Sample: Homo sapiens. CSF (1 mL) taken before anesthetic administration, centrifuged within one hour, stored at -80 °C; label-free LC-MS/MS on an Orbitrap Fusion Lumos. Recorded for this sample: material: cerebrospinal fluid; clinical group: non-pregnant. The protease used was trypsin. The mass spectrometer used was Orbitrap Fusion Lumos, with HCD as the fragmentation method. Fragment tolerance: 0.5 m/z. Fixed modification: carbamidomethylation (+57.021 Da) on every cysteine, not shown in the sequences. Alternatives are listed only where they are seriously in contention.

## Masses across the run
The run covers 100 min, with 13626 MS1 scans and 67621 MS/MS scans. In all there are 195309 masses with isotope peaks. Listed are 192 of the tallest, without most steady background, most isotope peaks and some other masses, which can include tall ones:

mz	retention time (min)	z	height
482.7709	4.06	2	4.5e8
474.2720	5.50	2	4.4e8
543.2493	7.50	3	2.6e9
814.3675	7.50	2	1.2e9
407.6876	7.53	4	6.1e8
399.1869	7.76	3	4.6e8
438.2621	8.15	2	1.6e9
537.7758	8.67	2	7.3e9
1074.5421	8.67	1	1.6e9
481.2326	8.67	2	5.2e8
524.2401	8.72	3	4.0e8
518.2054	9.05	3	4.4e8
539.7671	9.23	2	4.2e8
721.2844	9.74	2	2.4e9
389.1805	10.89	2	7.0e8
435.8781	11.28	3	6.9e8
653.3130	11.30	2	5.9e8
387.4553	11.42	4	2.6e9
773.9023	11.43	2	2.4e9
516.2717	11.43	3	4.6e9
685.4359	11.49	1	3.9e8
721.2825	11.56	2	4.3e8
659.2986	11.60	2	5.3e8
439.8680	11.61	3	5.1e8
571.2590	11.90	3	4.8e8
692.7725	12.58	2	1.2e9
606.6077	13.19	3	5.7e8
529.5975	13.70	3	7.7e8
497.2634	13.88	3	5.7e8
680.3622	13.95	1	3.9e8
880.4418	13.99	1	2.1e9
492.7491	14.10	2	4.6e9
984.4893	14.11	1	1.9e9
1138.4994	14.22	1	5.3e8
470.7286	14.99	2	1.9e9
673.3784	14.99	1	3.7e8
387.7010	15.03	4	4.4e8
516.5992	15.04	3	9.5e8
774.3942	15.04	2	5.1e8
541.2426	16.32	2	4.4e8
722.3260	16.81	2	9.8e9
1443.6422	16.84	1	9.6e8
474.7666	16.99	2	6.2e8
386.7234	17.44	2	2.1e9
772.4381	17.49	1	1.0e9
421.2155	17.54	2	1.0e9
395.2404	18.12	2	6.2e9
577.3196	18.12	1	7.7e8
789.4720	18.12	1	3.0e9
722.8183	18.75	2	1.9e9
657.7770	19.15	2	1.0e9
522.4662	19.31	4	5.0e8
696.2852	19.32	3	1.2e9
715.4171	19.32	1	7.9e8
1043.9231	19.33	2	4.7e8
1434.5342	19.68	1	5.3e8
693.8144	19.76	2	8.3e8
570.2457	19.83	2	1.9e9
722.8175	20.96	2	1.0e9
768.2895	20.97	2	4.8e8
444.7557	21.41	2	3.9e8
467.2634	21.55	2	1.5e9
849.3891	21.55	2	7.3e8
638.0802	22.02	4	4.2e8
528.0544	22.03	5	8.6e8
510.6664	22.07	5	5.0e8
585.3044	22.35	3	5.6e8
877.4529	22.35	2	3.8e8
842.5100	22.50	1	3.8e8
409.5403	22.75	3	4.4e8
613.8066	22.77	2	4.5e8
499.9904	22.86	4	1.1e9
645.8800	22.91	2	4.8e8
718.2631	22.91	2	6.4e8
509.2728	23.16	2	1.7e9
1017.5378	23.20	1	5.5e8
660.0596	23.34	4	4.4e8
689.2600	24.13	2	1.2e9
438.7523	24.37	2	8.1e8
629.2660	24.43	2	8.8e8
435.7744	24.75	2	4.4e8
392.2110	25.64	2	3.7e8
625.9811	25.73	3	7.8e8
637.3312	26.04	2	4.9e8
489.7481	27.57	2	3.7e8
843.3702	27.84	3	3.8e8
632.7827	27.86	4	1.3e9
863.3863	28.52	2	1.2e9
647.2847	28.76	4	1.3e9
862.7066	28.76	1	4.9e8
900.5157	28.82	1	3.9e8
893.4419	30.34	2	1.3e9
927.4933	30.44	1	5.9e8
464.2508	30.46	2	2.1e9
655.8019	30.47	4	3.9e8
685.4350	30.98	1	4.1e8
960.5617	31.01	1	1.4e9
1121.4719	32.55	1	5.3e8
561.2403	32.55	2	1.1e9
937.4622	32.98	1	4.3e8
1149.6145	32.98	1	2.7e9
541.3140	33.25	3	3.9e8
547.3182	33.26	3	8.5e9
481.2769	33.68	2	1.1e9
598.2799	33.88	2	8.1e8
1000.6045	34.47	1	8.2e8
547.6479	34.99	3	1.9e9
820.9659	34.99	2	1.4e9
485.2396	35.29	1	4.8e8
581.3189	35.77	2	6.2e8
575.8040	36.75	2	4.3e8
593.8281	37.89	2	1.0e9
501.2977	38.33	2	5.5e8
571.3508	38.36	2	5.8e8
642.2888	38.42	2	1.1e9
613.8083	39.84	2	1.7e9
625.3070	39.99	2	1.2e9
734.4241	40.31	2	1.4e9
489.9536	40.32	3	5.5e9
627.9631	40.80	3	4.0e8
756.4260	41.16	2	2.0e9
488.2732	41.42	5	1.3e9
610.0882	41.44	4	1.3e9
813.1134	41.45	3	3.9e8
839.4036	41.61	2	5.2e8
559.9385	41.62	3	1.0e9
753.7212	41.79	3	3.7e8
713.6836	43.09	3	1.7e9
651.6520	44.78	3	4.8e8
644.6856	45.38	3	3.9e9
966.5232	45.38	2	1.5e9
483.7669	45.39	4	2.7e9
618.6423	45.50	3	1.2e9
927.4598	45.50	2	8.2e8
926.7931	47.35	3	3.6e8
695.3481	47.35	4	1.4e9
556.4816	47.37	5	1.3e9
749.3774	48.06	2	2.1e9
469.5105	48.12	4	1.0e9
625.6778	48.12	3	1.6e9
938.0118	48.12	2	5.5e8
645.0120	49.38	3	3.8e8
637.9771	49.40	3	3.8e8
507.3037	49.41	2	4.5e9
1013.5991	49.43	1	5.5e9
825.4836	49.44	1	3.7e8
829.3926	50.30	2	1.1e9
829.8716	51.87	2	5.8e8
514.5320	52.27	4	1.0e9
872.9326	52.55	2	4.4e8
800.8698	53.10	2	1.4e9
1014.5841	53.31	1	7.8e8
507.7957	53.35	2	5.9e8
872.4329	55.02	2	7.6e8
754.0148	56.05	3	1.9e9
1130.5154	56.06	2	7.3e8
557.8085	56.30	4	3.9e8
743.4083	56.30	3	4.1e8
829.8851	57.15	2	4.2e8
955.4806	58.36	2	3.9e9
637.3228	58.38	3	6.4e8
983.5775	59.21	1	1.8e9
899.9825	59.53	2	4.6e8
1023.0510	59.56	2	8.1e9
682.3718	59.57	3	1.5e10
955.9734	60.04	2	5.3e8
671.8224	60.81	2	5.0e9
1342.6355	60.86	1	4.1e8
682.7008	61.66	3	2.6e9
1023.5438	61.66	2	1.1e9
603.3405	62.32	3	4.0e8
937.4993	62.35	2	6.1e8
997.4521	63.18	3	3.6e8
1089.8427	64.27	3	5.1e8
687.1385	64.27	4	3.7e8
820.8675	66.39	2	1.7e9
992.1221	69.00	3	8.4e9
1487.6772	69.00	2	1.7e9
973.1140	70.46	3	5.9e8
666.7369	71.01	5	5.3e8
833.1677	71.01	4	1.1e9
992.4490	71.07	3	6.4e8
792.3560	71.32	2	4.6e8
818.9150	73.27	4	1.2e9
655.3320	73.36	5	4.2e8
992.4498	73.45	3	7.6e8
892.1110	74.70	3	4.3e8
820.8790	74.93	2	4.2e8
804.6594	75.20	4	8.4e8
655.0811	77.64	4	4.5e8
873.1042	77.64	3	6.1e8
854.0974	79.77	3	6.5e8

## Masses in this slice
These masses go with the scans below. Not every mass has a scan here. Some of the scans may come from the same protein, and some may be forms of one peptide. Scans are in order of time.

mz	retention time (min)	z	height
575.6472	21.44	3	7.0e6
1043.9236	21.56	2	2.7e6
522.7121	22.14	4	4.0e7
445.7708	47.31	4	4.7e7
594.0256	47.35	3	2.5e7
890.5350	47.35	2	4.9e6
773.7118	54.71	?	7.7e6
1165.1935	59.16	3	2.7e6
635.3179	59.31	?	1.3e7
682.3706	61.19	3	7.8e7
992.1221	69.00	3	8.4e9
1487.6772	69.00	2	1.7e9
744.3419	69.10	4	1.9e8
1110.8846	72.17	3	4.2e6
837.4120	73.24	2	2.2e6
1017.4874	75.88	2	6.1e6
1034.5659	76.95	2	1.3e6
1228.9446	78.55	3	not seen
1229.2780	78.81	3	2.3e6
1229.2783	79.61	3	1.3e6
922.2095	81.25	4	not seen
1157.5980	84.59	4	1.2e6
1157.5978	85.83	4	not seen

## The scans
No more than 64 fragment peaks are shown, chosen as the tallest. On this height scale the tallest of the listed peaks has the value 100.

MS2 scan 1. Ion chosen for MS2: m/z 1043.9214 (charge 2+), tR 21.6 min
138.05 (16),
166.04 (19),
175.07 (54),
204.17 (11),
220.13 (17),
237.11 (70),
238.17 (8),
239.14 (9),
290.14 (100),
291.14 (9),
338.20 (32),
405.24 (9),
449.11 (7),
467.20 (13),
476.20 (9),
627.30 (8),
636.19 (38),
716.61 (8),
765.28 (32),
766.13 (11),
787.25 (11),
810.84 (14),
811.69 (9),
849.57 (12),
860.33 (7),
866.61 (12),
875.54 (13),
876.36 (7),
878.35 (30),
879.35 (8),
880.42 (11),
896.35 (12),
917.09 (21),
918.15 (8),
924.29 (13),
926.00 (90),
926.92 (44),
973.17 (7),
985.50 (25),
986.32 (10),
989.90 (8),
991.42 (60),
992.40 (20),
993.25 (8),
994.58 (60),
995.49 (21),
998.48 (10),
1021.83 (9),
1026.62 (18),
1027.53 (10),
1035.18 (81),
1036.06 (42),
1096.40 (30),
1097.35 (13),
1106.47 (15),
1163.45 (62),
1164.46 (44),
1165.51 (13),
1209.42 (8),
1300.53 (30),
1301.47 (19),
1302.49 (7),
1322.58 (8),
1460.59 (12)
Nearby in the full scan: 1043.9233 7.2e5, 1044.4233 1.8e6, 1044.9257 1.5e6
Best match: VHTECCHGDLLECADDR
Match confidence: very strong, 99%
Assignments:
175.07 → y1
220.13 → b2-17
237.11 → b2
290.14 → y2
338.20 → b3
405.24 → y3
449.11 → b4-18
467.20 → b4
476.20 → y4
627.30 → b5
636.19 → y5
765.28 → y6
766.13 → y6 M+1
787.25 → b6
810.84 → y13^2
860.33 → y7-18
875.54 → y14^2
878.35 → y7
879.35 → y7 M+1
896.35 → a7
924.29 → b7
926.00 → y15^2
985.50 → y16-18^2
991.42 → y8
992.40 → y8 M+1
994.58 → y16^2
1035.18 → parent-18^2
1096.40 → b9
1097.35 → b9 M+1
1106.47 → y9
1163.45 → y10
1164.46 → y10 M+1
1209.42 → b10
1300.53 → y11
1301.47 → y11 M+1
1322.58 → b11
1460.59 → y12

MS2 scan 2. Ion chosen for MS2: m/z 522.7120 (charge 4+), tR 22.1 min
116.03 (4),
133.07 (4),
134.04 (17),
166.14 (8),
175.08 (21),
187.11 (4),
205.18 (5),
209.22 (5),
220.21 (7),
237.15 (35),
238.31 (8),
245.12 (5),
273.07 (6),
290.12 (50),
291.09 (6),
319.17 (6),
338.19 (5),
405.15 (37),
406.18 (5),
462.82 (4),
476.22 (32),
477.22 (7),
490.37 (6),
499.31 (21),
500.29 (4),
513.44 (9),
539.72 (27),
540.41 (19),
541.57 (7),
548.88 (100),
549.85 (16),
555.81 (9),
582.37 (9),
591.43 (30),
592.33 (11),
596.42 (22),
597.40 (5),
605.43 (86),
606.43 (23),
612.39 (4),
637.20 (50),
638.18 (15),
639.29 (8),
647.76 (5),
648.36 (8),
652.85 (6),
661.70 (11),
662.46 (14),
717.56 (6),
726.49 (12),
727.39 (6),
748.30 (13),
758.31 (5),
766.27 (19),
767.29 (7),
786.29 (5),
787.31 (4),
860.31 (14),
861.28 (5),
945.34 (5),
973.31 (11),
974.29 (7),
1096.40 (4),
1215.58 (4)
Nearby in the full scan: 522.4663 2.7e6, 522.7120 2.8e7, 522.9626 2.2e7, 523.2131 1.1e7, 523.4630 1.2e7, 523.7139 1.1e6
Best match: not identified

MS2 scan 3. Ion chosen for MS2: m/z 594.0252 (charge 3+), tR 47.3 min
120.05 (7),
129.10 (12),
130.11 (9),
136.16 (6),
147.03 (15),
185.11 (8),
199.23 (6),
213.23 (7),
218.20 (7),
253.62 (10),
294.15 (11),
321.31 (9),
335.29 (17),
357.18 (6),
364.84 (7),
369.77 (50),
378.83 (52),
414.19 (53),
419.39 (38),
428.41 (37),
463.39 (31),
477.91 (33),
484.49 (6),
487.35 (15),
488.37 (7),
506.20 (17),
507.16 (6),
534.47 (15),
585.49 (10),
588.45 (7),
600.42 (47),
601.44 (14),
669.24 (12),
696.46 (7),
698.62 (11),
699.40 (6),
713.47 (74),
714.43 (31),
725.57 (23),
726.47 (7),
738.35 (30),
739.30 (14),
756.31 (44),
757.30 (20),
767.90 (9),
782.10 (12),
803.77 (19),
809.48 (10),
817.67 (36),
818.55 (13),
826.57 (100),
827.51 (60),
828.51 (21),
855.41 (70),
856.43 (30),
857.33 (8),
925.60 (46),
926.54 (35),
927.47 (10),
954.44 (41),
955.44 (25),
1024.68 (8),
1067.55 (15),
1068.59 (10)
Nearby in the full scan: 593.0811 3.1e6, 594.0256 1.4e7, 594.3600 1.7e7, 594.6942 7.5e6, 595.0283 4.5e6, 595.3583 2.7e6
Best match: RHPDYSVVLLLRLAK
Match confidence: very strong, 99%
Assignments:
129.10 → a1 or y1-18
136.16 → imm Y
147.03 → y1
218.20 → y2
253.62 → b4^2
294.15 → b2
335.29 → b5^2
378.83 → b6^2
414.19 → y7^2
419.39 → b7-18^2
428.41 → b7^2
463.39 → y8^2
477.91 → b8^2
487.35 → y4
506.20 → b4
507.16 → b4 M+1
534.47 → b9^2
600.42 → y5
601.44 → y5 M+1
669.24 → b5
696.46 → y6-17
713.47 → y6
714.43 → y6 M+1
725.57 → b12^2
738.35 → b6-18
756.31 → b6
757.30 → b6 M+1
782.10 → b13^2
817.67 → b14^2
826.57 → y7
827.51 → y7 M+1
855.41 → b7
856.43 → b7 M+1
925.60 → y8
954.44 → b8
955.44 → b8 M+1
1024.68 → y9
1067.55 → b9
1068.59 → b9 M+1

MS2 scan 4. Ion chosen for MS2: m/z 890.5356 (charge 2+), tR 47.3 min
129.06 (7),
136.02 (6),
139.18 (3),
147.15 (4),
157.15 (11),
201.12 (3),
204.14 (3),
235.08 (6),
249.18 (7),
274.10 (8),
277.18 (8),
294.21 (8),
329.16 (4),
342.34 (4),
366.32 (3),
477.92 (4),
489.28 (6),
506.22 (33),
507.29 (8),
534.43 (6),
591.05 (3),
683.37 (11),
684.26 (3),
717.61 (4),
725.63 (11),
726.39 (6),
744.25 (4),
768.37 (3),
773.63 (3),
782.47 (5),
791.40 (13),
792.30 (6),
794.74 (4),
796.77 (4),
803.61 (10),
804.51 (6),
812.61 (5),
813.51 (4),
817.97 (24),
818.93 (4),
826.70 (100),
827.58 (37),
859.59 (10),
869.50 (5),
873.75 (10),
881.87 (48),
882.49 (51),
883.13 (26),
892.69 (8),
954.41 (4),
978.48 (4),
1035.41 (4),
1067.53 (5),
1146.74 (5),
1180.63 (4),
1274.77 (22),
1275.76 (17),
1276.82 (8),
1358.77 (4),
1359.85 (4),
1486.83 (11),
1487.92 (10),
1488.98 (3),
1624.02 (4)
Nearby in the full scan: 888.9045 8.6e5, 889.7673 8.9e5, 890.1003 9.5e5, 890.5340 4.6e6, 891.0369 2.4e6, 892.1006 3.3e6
The same neutral mass as scan 3, in a different charge state and at about the same time. The peaks in common include scan 3's b2, b4, b8, b9, b12^2, b14^2, y1 and y7.
Best match: RHPDYSVVLLLRLAK
Match confidence: very strong, 99%
Assignments:
136.02 → imm Y
147.15 → y1
201.12 → y2-17
277.18 → b2-17
294.21 → b2
489.28 → b4-17
506.22 → b4
507.29 → b4 M+1
725.63 → b12^2
803.61 → y14-18^2
812.61 → y14^2
817.97 → b14^2
826.70 → y7
827.58 → y7 M+1
881.87 → parent-18^2
882.49 → parent-17^2
954.41 → b8
1067.53 → b9
1180.63 → b10
1274.77 → y11
1275.76 → y11 M+1
1486.83 → y13
1487.92 → y13 M+1
1624.02 → y14

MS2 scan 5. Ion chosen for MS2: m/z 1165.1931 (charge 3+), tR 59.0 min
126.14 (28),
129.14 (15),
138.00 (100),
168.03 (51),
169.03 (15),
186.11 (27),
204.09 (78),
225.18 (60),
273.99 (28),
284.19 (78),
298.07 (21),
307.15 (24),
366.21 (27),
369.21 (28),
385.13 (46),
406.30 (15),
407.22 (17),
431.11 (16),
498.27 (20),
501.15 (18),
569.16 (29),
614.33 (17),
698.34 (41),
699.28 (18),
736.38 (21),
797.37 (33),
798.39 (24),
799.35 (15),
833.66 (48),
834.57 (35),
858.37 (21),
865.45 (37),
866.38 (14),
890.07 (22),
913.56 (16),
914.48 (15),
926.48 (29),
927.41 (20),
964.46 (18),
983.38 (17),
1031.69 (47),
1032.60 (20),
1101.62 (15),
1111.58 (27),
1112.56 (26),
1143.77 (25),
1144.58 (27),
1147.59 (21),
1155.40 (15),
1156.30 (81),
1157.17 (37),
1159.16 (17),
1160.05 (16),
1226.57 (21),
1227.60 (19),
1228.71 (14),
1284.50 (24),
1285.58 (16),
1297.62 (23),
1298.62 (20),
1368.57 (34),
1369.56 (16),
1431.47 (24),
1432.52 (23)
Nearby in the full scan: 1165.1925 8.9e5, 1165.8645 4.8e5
Best match: SHCIAEVENDEM[Oxidation]PADLPSLAADFVESKDVCK selected as M+1
Match confidence: moderate, 80%
Alternatives: SHCIAEVEN[Deamidated]DEM[Oxidation]PADLPSLAADFVESKDVCK [very weak, 10%]
A deamidated peptide is hard to tell from a heavier isotope of the unmodified one.
Assignments under the best match:
129.14 → y1-18
204.09 → y3^2
225.18 → b2
307.15 → y2
385.13 → b3
406.30 → y3
498.27 → b4
698.34 → b6
699.28 → b6 M+1
736.38 → y6
797.37 → b7
833.66 → y15^2
865.45 → y7
866.38 → y7 M+1
890.07 → y16^2
926.48 → b8
927.41 → b8 M+1
964.46 → y8
983.38 → y18^2
1031.69 → y19^2
1111.58 → y9
1155.40 → b10
1159.16 → parent-18^3
1226.57 → y10
1227.60 → y10 M+1
1284.50 → b11
1285.58 → b11 M+1
1297.62 → y11
1298.62 → y11 M+1
1368.57 → y12
1369.56 → y12 M+1
1431.47 → b12
1432.52 → b12 M+1

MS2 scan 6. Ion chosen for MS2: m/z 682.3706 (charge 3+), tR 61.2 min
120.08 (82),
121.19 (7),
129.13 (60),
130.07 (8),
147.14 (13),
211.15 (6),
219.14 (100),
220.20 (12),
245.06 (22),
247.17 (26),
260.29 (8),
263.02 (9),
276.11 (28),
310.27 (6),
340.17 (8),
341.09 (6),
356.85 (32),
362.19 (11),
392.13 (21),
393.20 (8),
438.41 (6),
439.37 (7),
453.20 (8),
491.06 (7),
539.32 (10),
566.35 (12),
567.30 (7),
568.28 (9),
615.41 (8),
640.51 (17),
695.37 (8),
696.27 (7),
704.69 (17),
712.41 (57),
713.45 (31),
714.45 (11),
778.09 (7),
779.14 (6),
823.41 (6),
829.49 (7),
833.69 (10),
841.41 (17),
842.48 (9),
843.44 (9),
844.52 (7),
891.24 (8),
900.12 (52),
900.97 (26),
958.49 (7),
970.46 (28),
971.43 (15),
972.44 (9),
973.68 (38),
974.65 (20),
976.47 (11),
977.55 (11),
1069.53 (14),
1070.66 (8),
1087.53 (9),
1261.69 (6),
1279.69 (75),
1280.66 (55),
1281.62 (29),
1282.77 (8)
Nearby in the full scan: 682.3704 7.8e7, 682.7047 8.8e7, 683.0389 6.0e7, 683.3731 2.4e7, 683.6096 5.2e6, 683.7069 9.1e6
Best match: VFDEFKPLVEEPQNLIK
Match confidence: very strong, 99%
Assignments:
120.08 → imm F
129.13 → y1-18
147.14 → y1
219.14 → a2
247.17 → b2
260.29 → y2
356.85 → y6^2
362.19 → b3
491.06 → b4
615.41 → y5
640.51 → y11^2
704.69 → y12^2
712.41 → y6
713.45 → y6 M+1
778.09 → y13^2
823.41 → y7-18
841.41 → y7
900.12 → y15^2
958.49 → b8-18
970.46 → y8
971.43 → y8 M+1
973.68 → y16^2
976.47 → b8
1069.53 → y9
1070.66 → y9 M+1
1261.69 → y11-18
1279.69 → y11
1280.66 → y11 M+1

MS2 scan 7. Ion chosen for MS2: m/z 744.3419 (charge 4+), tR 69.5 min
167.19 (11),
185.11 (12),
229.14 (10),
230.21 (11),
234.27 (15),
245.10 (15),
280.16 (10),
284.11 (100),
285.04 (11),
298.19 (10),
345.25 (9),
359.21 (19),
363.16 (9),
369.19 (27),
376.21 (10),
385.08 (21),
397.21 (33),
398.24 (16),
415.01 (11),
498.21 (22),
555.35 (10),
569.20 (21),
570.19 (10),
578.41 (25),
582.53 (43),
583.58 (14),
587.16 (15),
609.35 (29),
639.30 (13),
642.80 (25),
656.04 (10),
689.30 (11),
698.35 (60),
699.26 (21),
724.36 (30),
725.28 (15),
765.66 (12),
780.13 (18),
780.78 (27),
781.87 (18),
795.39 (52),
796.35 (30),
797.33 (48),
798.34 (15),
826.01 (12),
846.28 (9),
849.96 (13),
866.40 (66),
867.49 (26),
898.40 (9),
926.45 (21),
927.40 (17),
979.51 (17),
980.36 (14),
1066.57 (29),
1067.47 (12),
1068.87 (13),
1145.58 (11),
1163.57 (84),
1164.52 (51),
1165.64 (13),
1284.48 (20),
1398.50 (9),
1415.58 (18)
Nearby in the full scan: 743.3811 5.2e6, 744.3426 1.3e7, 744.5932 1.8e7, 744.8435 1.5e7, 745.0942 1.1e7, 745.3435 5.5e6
Best match: SHCIAEVENDEMPADLPSLAADFVESK
Match confidence: very strong, 99%
Assignments:
234.27 → y2
363.16 → y3
385.08 → b3
498.21 → b4
569.20 → b5
570.19 → b5 M+1
578.41 → b10^2
582.53 → y11^2
609.35 → y5
642.80 → b11^2
698.35 → b6
699.26 → b6 M+1
724.36 → y6
725.28 → y6 M+1
780.78 → y15^2
795.39 → y7
796.35 → y7 M+1
797.33 → b7
798.34 → b7 M+1
846.28 → y16^2
849.96 → b15^2
866.40 → y8
867.49 → y8 M+1
926.45 → b8
979.51 → y9
1066.57 → y10
1067.47 → y10 M+1
1145.58 → y11-18
1163.57 → y11
1164.52 → y11 M+1
1284.48 → b11
1398.50 → b12-17
1415.58 → b12

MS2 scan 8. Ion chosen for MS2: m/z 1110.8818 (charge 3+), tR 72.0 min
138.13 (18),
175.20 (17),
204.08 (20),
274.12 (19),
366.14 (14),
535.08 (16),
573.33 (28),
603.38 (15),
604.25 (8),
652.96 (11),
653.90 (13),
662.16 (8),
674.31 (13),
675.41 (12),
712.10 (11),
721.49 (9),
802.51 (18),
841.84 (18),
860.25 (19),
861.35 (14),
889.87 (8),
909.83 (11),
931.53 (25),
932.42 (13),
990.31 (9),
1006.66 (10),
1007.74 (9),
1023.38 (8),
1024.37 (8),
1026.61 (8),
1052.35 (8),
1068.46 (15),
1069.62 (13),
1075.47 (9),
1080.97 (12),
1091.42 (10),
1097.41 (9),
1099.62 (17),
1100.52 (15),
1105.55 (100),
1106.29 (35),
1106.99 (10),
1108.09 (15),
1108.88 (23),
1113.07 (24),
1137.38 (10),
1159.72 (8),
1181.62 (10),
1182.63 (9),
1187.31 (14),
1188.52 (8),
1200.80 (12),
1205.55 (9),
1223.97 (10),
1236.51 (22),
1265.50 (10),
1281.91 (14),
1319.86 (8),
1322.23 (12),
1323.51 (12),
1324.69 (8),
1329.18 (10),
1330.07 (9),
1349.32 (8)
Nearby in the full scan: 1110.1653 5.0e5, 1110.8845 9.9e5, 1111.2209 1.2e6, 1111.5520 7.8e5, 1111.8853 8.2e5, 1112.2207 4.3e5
Best match: RMPCAEDYLSVVLNQ[Deamidated]LCVLHEKTPVSDR
Match confidence: very weak, 20%
Alternatives: RMPCAEDYLSVVLN[Deamidated]QLCVLHEKTPVSDR [very weak, 15%]
The doubt is over which residue is modified.
Assignments under the best match:
175.20 → y1
573.33 → y5
674.31 → y6
802.51 → y7
841.84 → y14^2
860.25 → b7
931.53 → y8
932.42 → y8 M+1
1023.38 → b8
1068.46 → y9
1075.47 → b18^2
1181.62 → y10
1182.63 → y10 M+1
1200.80 → b20^2
1205.55 → b10-18
1236.51 → y21^2
1329.18 → b22^2
1349.32 → y23-18^2

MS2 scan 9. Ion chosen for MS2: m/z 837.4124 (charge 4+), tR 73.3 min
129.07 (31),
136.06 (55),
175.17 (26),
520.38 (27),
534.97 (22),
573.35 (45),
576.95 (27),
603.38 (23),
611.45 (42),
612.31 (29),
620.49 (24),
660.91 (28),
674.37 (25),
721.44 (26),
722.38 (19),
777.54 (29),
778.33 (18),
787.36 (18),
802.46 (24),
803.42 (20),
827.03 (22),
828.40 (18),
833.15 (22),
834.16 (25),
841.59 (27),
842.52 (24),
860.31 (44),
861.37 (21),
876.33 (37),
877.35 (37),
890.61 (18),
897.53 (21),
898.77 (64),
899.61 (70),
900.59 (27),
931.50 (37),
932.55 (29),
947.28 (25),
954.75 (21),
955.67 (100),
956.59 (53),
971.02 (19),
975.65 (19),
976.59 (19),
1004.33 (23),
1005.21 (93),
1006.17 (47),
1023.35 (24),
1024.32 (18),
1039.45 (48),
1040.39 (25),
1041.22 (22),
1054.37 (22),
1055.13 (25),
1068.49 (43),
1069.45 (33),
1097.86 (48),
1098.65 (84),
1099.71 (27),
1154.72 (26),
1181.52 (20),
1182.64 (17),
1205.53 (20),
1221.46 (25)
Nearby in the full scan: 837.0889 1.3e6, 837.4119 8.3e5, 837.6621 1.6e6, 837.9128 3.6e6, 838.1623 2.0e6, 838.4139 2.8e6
Best match: RM[Oxidation]PCAEDYLSVVLN[Deamidated]QLCVLHEKTPVSDR
Match confidence: weak, 45%
Alternatives: RM[Oxidation]PCAEDYLSVVLNQ[Deamidated]LCVLHEKTPVSDR [weak, 40%]; RMP[Oxidation]CAEDYLSVVLN[Deamidated]QLCVLHEKTPVSDR [very weak, 10%]
The doubt is over which residue is modified.
Assignments under the best match:
129.07 → a1
136.06 → imm Y
175.17 → y1
520.38 → b8^2
534.97 → y9^2
573.35 → y5
576.95 → b9^2
620.49 → b10^2
674.37 → y6
777.54 → y13^2
802.46 → y7
841.59 → y14^2
876.33 → b7
897.53 → b15^2
898.77 → y15^2
931.50 → y8
955.67 → y16^2
1005.21 → y17^2
1039.45 → b8
1040.39 → b8 M+1
1068.49 → y9
1069.45 → y9 M+1
1097.86 → y19^2
1154.72 → y20^2
1181.52 → y10
1182.64 → y10 M+1
1221.46 → b10-18

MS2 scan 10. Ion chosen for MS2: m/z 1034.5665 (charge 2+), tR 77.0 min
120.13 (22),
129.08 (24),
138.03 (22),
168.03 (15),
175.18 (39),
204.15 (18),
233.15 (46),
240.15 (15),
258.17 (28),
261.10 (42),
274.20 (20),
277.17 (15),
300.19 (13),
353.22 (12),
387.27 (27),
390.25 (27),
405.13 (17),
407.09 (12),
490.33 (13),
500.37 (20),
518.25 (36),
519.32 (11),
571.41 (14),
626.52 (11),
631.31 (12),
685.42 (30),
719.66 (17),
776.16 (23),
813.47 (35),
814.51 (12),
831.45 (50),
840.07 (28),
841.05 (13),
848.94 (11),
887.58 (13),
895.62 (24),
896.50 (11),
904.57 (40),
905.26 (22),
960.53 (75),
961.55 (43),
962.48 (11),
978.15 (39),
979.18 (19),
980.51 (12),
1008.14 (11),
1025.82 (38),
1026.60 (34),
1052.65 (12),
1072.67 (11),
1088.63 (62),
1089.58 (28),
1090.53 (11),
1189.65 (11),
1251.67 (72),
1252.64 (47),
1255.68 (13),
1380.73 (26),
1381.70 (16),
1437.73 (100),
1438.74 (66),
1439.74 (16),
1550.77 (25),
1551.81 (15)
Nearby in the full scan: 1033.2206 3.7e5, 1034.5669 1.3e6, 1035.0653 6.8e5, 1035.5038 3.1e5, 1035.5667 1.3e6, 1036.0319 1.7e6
Best match: LFEQLGEYKFQNALLVR
Match confidence: very strong, 99%
Assignments:
120.13 → imm F
175.18 → y1
233.15 → a2
261.10 → b2
274.20 → y2
387.27 → y3
390.25 → b3
490.33 → a4
500.37 → y4
518.25 → b4
519.32 → b4 M+1
571.41 → y5
626.52 → y10^2
631.31 → b5
685.42 → y6
719.66 → y12^2
813.47 → y7
814.51 → y7 M+1
840.07 → y14^2
895.62 → y15-18^2
904.57 → y15^2
960.53 → y8
961.55 → y8 M+1
978.15 → y16^2
980.51 → b8
1025.82 → parent-18^2
1088.63 → y9
1089.58 → y9 M+1
1251.67 → y10
1252.64 → y10 M+1
1255.68 → b10
1380.73 → y11
1381.70 → y11 M+1
1437.73 → y12
1438.74 → y12 M+1
1550.77 → y13 or b13-18

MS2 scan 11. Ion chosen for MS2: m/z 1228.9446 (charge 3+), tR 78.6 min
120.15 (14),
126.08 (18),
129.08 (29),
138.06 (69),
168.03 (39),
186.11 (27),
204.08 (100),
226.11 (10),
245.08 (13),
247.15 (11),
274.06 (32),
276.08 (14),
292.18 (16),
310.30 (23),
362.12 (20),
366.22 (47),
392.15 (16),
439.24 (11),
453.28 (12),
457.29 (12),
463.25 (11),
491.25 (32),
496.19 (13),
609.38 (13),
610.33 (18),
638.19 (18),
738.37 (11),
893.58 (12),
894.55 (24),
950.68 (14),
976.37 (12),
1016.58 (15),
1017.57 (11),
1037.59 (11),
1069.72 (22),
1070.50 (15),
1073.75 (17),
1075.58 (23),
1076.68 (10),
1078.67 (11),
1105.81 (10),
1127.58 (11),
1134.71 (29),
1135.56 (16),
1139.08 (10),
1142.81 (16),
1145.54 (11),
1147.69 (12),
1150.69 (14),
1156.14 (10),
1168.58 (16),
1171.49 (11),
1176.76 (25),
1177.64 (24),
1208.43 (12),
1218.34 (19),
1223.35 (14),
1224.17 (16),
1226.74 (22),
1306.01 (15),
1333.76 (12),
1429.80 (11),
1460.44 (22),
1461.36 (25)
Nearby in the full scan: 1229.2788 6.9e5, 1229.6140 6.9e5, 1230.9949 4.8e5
Relative to scan 6, this peptide measures about 1639.72 Da heavier. Shared peaks include that scan's b2, b3, b4 and b8. Moved by the same mass, divided by the ion's charge: that scan's y6^2 to 1176.76 (y19^2 here), y11^2 to 1460.44 (y24^2 here).
Best match: VFDEFKPLVEEPQNLIKQNCELFEQ[Deamidated]LGEYK
Match confidence: moderate, 80%
Alternatives: VFDEFKPLVEEPQ[Deamidated]NLIKQNCELFEQLGEYK [very weak, 5%]
The doubt is over which residue is modified.
Assignments under the best match:
120.15 → imm F
129.08 → y1-18
247.15 → b2
292.18 → y2-18
310.30 → y2
362.12 → b3
439.24 → y3
463.25 → a4
491.25 → b4
496.19 → y4
609.38 → y5
610.33 → a5
638.19 → b5
738.37 → y6
893.58 → b15^2
950.68 → y15^2
976.37 → b8
1016.58 → y25^3
1075.58 → b9
1076.68 → b9 M+1
1127.58 → y9
1176.76 → y19^2
1306.01 → y21^2
1333.76 → b11
1460.44 → y24^2

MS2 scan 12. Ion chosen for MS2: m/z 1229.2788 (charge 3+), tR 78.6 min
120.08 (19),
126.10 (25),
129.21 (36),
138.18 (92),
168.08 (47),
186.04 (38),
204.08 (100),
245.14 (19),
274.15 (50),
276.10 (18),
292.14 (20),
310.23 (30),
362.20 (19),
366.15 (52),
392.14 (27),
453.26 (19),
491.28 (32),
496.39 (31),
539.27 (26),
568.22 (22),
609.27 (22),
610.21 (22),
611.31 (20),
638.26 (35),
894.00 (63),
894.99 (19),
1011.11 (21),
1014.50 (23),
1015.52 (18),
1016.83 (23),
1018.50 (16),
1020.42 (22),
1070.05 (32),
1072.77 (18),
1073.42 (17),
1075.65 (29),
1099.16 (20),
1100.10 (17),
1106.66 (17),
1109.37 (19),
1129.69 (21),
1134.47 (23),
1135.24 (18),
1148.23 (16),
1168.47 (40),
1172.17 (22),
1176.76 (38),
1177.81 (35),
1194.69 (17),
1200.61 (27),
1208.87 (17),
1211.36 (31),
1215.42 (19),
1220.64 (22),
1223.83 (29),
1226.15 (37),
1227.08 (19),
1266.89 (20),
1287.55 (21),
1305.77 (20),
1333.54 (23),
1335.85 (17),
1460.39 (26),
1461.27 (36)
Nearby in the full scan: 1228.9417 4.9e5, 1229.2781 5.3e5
Best match: VFDEFKPLVEEPQNLIKQNCELFEQ[Deamidated]LGEYK selected as M+1
Match confidence: strong, 85%
Alternatives: VFDEFKPLVEEPQ[Deamidated]NLIKQNCELFEQLGEYK selected as M+1 [very weak, 5%]
Assignments under the best match:
120.08 → imm F
129.21 → y1-18
292.14 → y2-18
310.23 → y2
362.20 → b3
491.28 → b4
496.39 → y4
609.27 → y5
638.26 → b5
1014.50 → y8
1015.52 → y8 M+1
1016.83 → y25^3
1075.65 → b9
1176.76 → y19^2
1215.42 → b20^2
1305.77 → y21^2 or a11
1460.39 → y24^2

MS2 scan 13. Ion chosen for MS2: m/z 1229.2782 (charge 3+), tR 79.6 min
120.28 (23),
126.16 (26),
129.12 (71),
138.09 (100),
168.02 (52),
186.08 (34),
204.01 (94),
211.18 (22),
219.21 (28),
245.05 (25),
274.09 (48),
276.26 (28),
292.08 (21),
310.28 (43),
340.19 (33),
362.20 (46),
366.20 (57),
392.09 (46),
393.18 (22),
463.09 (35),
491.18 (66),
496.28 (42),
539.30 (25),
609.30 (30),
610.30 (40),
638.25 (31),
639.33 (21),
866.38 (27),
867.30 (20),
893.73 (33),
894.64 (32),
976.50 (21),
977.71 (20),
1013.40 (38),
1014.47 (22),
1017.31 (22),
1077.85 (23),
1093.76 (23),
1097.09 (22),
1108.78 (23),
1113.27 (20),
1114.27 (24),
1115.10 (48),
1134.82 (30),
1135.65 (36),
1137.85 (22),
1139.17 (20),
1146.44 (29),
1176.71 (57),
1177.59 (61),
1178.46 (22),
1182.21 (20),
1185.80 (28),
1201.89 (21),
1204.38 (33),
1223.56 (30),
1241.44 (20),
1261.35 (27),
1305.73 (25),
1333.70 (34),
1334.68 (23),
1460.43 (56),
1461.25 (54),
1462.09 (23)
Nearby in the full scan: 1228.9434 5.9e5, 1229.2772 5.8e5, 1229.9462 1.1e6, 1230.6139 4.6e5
Best match: VFDEFKPLVEEPQN[Deamidated]LIKQNCELFEQLGEYK selected as M+1
Match confidence: strong, 85%
Alternatives: VFDEFKPLVEEPQNLIKQNCELFEQ[Deamidated]LGEYK selected as M+1 [very weak, 5%]
Assignments under the best match:
120.28 → imm F
129.12 → y1-18
219.21 → a2
292.08 → y2-18
310.28 → y2
362.20 → b3
491.18 → b4
496.28 → y4
609.30 → y5
638.25 → b5
866.38 → y7
893.73 → y14^2 or b15^2
976.50 → b8
1013.40 → y8
1108.78 → y27^3 or y9-18
1135.65 → b19^2
1176.71 → y19^2
1241.44 → y20^2
1305.73 → y21^2 or a11
1333.70 → b11
1334.68 → b11 M+1
1460.43 → y24^2

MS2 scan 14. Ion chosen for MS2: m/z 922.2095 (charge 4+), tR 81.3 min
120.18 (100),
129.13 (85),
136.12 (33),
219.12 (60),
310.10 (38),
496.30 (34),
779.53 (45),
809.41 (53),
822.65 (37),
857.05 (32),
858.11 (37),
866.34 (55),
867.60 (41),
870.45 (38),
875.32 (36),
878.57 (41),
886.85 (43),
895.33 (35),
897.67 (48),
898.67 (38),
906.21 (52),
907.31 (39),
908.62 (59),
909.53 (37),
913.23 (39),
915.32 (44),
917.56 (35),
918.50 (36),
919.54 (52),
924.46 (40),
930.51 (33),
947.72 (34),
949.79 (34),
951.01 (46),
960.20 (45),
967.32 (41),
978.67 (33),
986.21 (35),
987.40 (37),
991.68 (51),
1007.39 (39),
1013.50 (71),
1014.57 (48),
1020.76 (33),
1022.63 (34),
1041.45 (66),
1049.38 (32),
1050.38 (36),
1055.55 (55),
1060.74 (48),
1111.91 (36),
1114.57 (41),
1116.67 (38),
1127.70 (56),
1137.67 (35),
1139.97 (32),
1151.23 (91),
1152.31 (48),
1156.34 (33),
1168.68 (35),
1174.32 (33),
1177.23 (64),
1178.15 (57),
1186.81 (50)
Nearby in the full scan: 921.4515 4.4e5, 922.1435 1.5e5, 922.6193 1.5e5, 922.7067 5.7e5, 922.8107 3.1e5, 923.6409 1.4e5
Best match: VFDEFKPLVEEPQNLIKQ[Deamidated]NCELFEQLGEYK selected as M+1
Match confidence: very weak, 35%
Alternatives: VFDEFKPLVEEPQNLIKQNCELFEQ[Deamidated]LGEYK selected as M+1 [very weak, 35%]
Assignments under the best match:
120.18 → imm F
129.13 → y1-18
136.12 → imm Y
219.12 → a2
310.10 → y2
496.30 → y4
866.34 → y7
917.56 → parent-18^4
1007.39 → y16^2
1013.50 → y8
1014.57 → y8 M+1

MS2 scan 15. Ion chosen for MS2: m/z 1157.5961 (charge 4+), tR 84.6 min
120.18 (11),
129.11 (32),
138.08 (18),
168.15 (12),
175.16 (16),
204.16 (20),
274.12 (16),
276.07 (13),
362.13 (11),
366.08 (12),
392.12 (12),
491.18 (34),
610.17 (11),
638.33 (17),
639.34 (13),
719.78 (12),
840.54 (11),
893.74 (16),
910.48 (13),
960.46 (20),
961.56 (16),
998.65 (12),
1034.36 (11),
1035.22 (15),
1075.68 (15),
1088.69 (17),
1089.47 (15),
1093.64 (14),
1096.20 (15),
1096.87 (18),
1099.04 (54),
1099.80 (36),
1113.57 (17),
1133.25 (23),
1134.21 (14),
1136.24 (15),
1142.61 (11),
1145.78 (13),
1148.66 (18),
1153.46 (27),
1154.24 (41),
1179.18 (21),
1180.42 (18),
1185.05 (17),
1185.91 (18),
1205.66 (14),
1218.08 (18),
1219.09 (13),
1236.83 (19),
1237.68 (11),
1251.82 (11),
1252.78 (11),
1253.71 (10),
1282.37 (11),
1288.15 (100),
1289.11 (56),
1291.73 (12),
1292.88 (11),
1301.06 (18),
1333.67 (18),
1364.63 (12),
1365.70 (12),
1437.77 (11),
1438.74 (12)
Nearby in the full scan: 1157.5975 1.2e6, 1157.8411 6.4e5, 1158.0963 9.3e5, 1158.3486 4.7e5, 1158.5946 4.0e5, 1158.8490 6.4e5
Best match: VFDEFKPLVEEPQNLIKQN[Deamidated]CELFEQLGEYKFQNALLVR selected as M+1
Match confidence: moderate, 70%
Assignments:
120.18 → imm F
175.16 → y1
274.12 → y2
362.13 → b3
491.18 → b4
638.33 → b5
893.74 → b15^2
960.46 → y8
961.56 → y8 M+1
1075.68 → b9
1088.69 → y9
1099.04 → y18^2 or y27^3
1179.18 → y19^2
1236.83 → y20^2
1251.82 → y10
1252.78 → y10 M+1
1288.15 → y32^3
1291.73 → y21-18^2
1301.06 → y21^2
1333.67 → b11
1364.63 → y22^2
1437.77 → y12

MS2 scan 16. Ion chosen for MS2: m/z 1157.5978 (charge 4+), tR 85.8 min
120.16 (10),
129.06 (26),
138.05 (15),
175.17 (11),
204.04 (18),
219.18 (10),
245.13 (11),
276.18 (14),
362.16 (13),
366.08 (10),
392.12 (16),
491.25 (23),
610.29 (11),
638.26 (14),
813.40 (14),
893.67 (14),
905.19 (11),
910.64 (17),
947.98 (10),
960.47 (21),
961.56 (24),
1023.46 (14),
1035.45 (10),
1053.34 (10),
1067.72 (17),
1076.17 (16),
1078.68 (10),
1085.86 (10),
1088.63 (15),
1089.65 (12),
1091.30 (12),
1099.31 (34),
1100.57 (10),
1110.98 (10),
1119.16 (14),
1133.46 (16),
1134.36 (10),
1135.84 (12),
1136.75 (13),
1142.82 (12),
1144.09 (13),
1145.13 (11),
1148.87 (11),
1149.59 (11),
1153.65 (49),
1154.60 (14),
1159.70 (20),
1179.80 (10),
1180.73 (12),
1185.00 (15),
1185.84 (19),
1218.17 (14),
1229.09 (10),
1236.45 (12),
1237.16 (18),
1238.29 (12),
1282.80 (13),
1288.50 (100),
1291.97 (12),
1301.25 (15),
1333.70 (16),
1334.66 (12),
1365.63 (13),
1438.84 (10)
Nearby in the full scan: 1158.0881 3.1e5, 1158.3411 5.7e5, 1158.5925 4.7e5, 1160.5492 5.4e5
Best match: VFDEFKPLVEEPQNLIKQNCELFEQLGEYKFQ[Deamidated]NALLVR selected as M+1
Match confidence: very weak, 30%
Alternatives: VFDEFKPLVEEPQNLIKQN[Deamidated]CELFEQLGEYKFQNALLVR selected as M+1 [very weak, 10%]; VFDEFKPLVEEPQNLIKQ[Deamidated]NCELFEQLGEYKFQ[Deamidated]NALLVR [very weak, 5%]; VFDEFKPLVEEPQNLIKQ[Deamidated]NCELFEQ[Deamidated]LGEYKFQNALLVR [very weak, 5%]
Assignments under the best match:
120.16 → imm F
175.17 → y1
219.18 → a2
362.16 → b3
491.25 → b4
610.29 → a5
638.26 → b5
893.67 → b15^2
905.19 → y15^2
947.98 → y23^3
961.56 → y8
1179.80 → y19^2
1333.70 → b11
1334.66 → b11 M+1
1438.84 → y12

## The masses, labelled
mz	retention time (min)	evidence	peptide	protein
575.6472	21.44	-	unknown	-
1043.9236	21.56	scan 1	VHTECCHGDLLECADDR	ALB
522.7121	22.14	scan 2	unknown	-
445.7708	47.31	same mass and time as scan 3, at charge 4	RHPDYSVVLLLRLAK	ALB
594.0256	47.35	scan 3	RHPDYSVVLLLRLAK	ALB
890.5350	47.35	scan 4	RHPDYSVVLLLRLAK	ALB
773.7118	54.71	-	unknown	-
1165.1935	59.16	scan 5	SHCIAEVENDEM[Oxidation]PADLPSLAADFVESKDVCK selected as M+1 (uncertain)	ALB
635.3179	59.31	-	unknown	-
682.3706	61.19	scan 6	VFDEFKPLVEEPQNLIK	ALB
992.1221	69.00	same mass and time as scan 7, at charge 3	SHCIAEVENDEMPADLPSLAADFVESK	ALB
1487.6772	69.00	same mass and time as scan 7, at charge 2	SHCIAEVENDEMPADLPSLAADFVESK	ALB
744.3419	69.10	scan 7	SHCIAEVENDEMPADLPSLAADFVESK	ALB
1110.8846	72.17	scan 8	RMPCAEDYLSVVLNQ[Deamidated]LCVLHEKTPVSDR (only a guess)	ALB, if the peptide is right
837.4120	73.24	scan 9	RM[Oxidation]PCAEDYLSVVLN[Deamidated]QLCVLHEKTPVSDR (site uncertain)	ALB
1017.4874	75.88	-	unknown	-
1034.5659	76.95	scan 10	LFEQLGEYKFQNALLVR	ALB
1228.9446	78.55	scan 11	VFDEFKPLVEEPQNLIKQNCELFEQ[Deamidated]LGEYK (site uncertain)	ALB
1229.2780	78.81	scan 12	VFDEFKPLVEEPQNLIKQNCELFEQ[Deamidated]LGEYK selected as M+1	ALB
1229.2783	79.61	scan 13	VFDEFKPLVEEPQN[Deamidated]LIKQNCELFEQLGEYK selected as M+1	ALB
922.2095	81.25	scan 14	VFDEFKPLVEEPQNLIKQ[Deamidated]NCELFEQLGEYK selected as M+1 (only a guess)	ALB, if the peptide is right
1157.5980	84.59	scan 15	VFDEFKPLVEEPQNLIKQN[Deamidated]CELFEQLGEYKFQNALLVR selected as M+1 (uncertain)	ALB, if the peptide is right
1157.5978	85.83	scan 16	VFDEFKPLVEEPQNLIKQNCELFEQLGEYKFQ[Deamidated]NALLVR selected as M+1 (only a guess)	ALB, if the peptide is right

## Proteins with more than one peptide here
- Scans 1, 3, 4, 5, 6, 7, 9, 10, 11, 12 and 13: 8 peptides of Albumin (ALB, P02768). These scans cover residues 265-281, 311-341, 361-375, 397-434 and 469-496 of its 609 residues. Scans 8, 14, 15 and 16 may belong here too.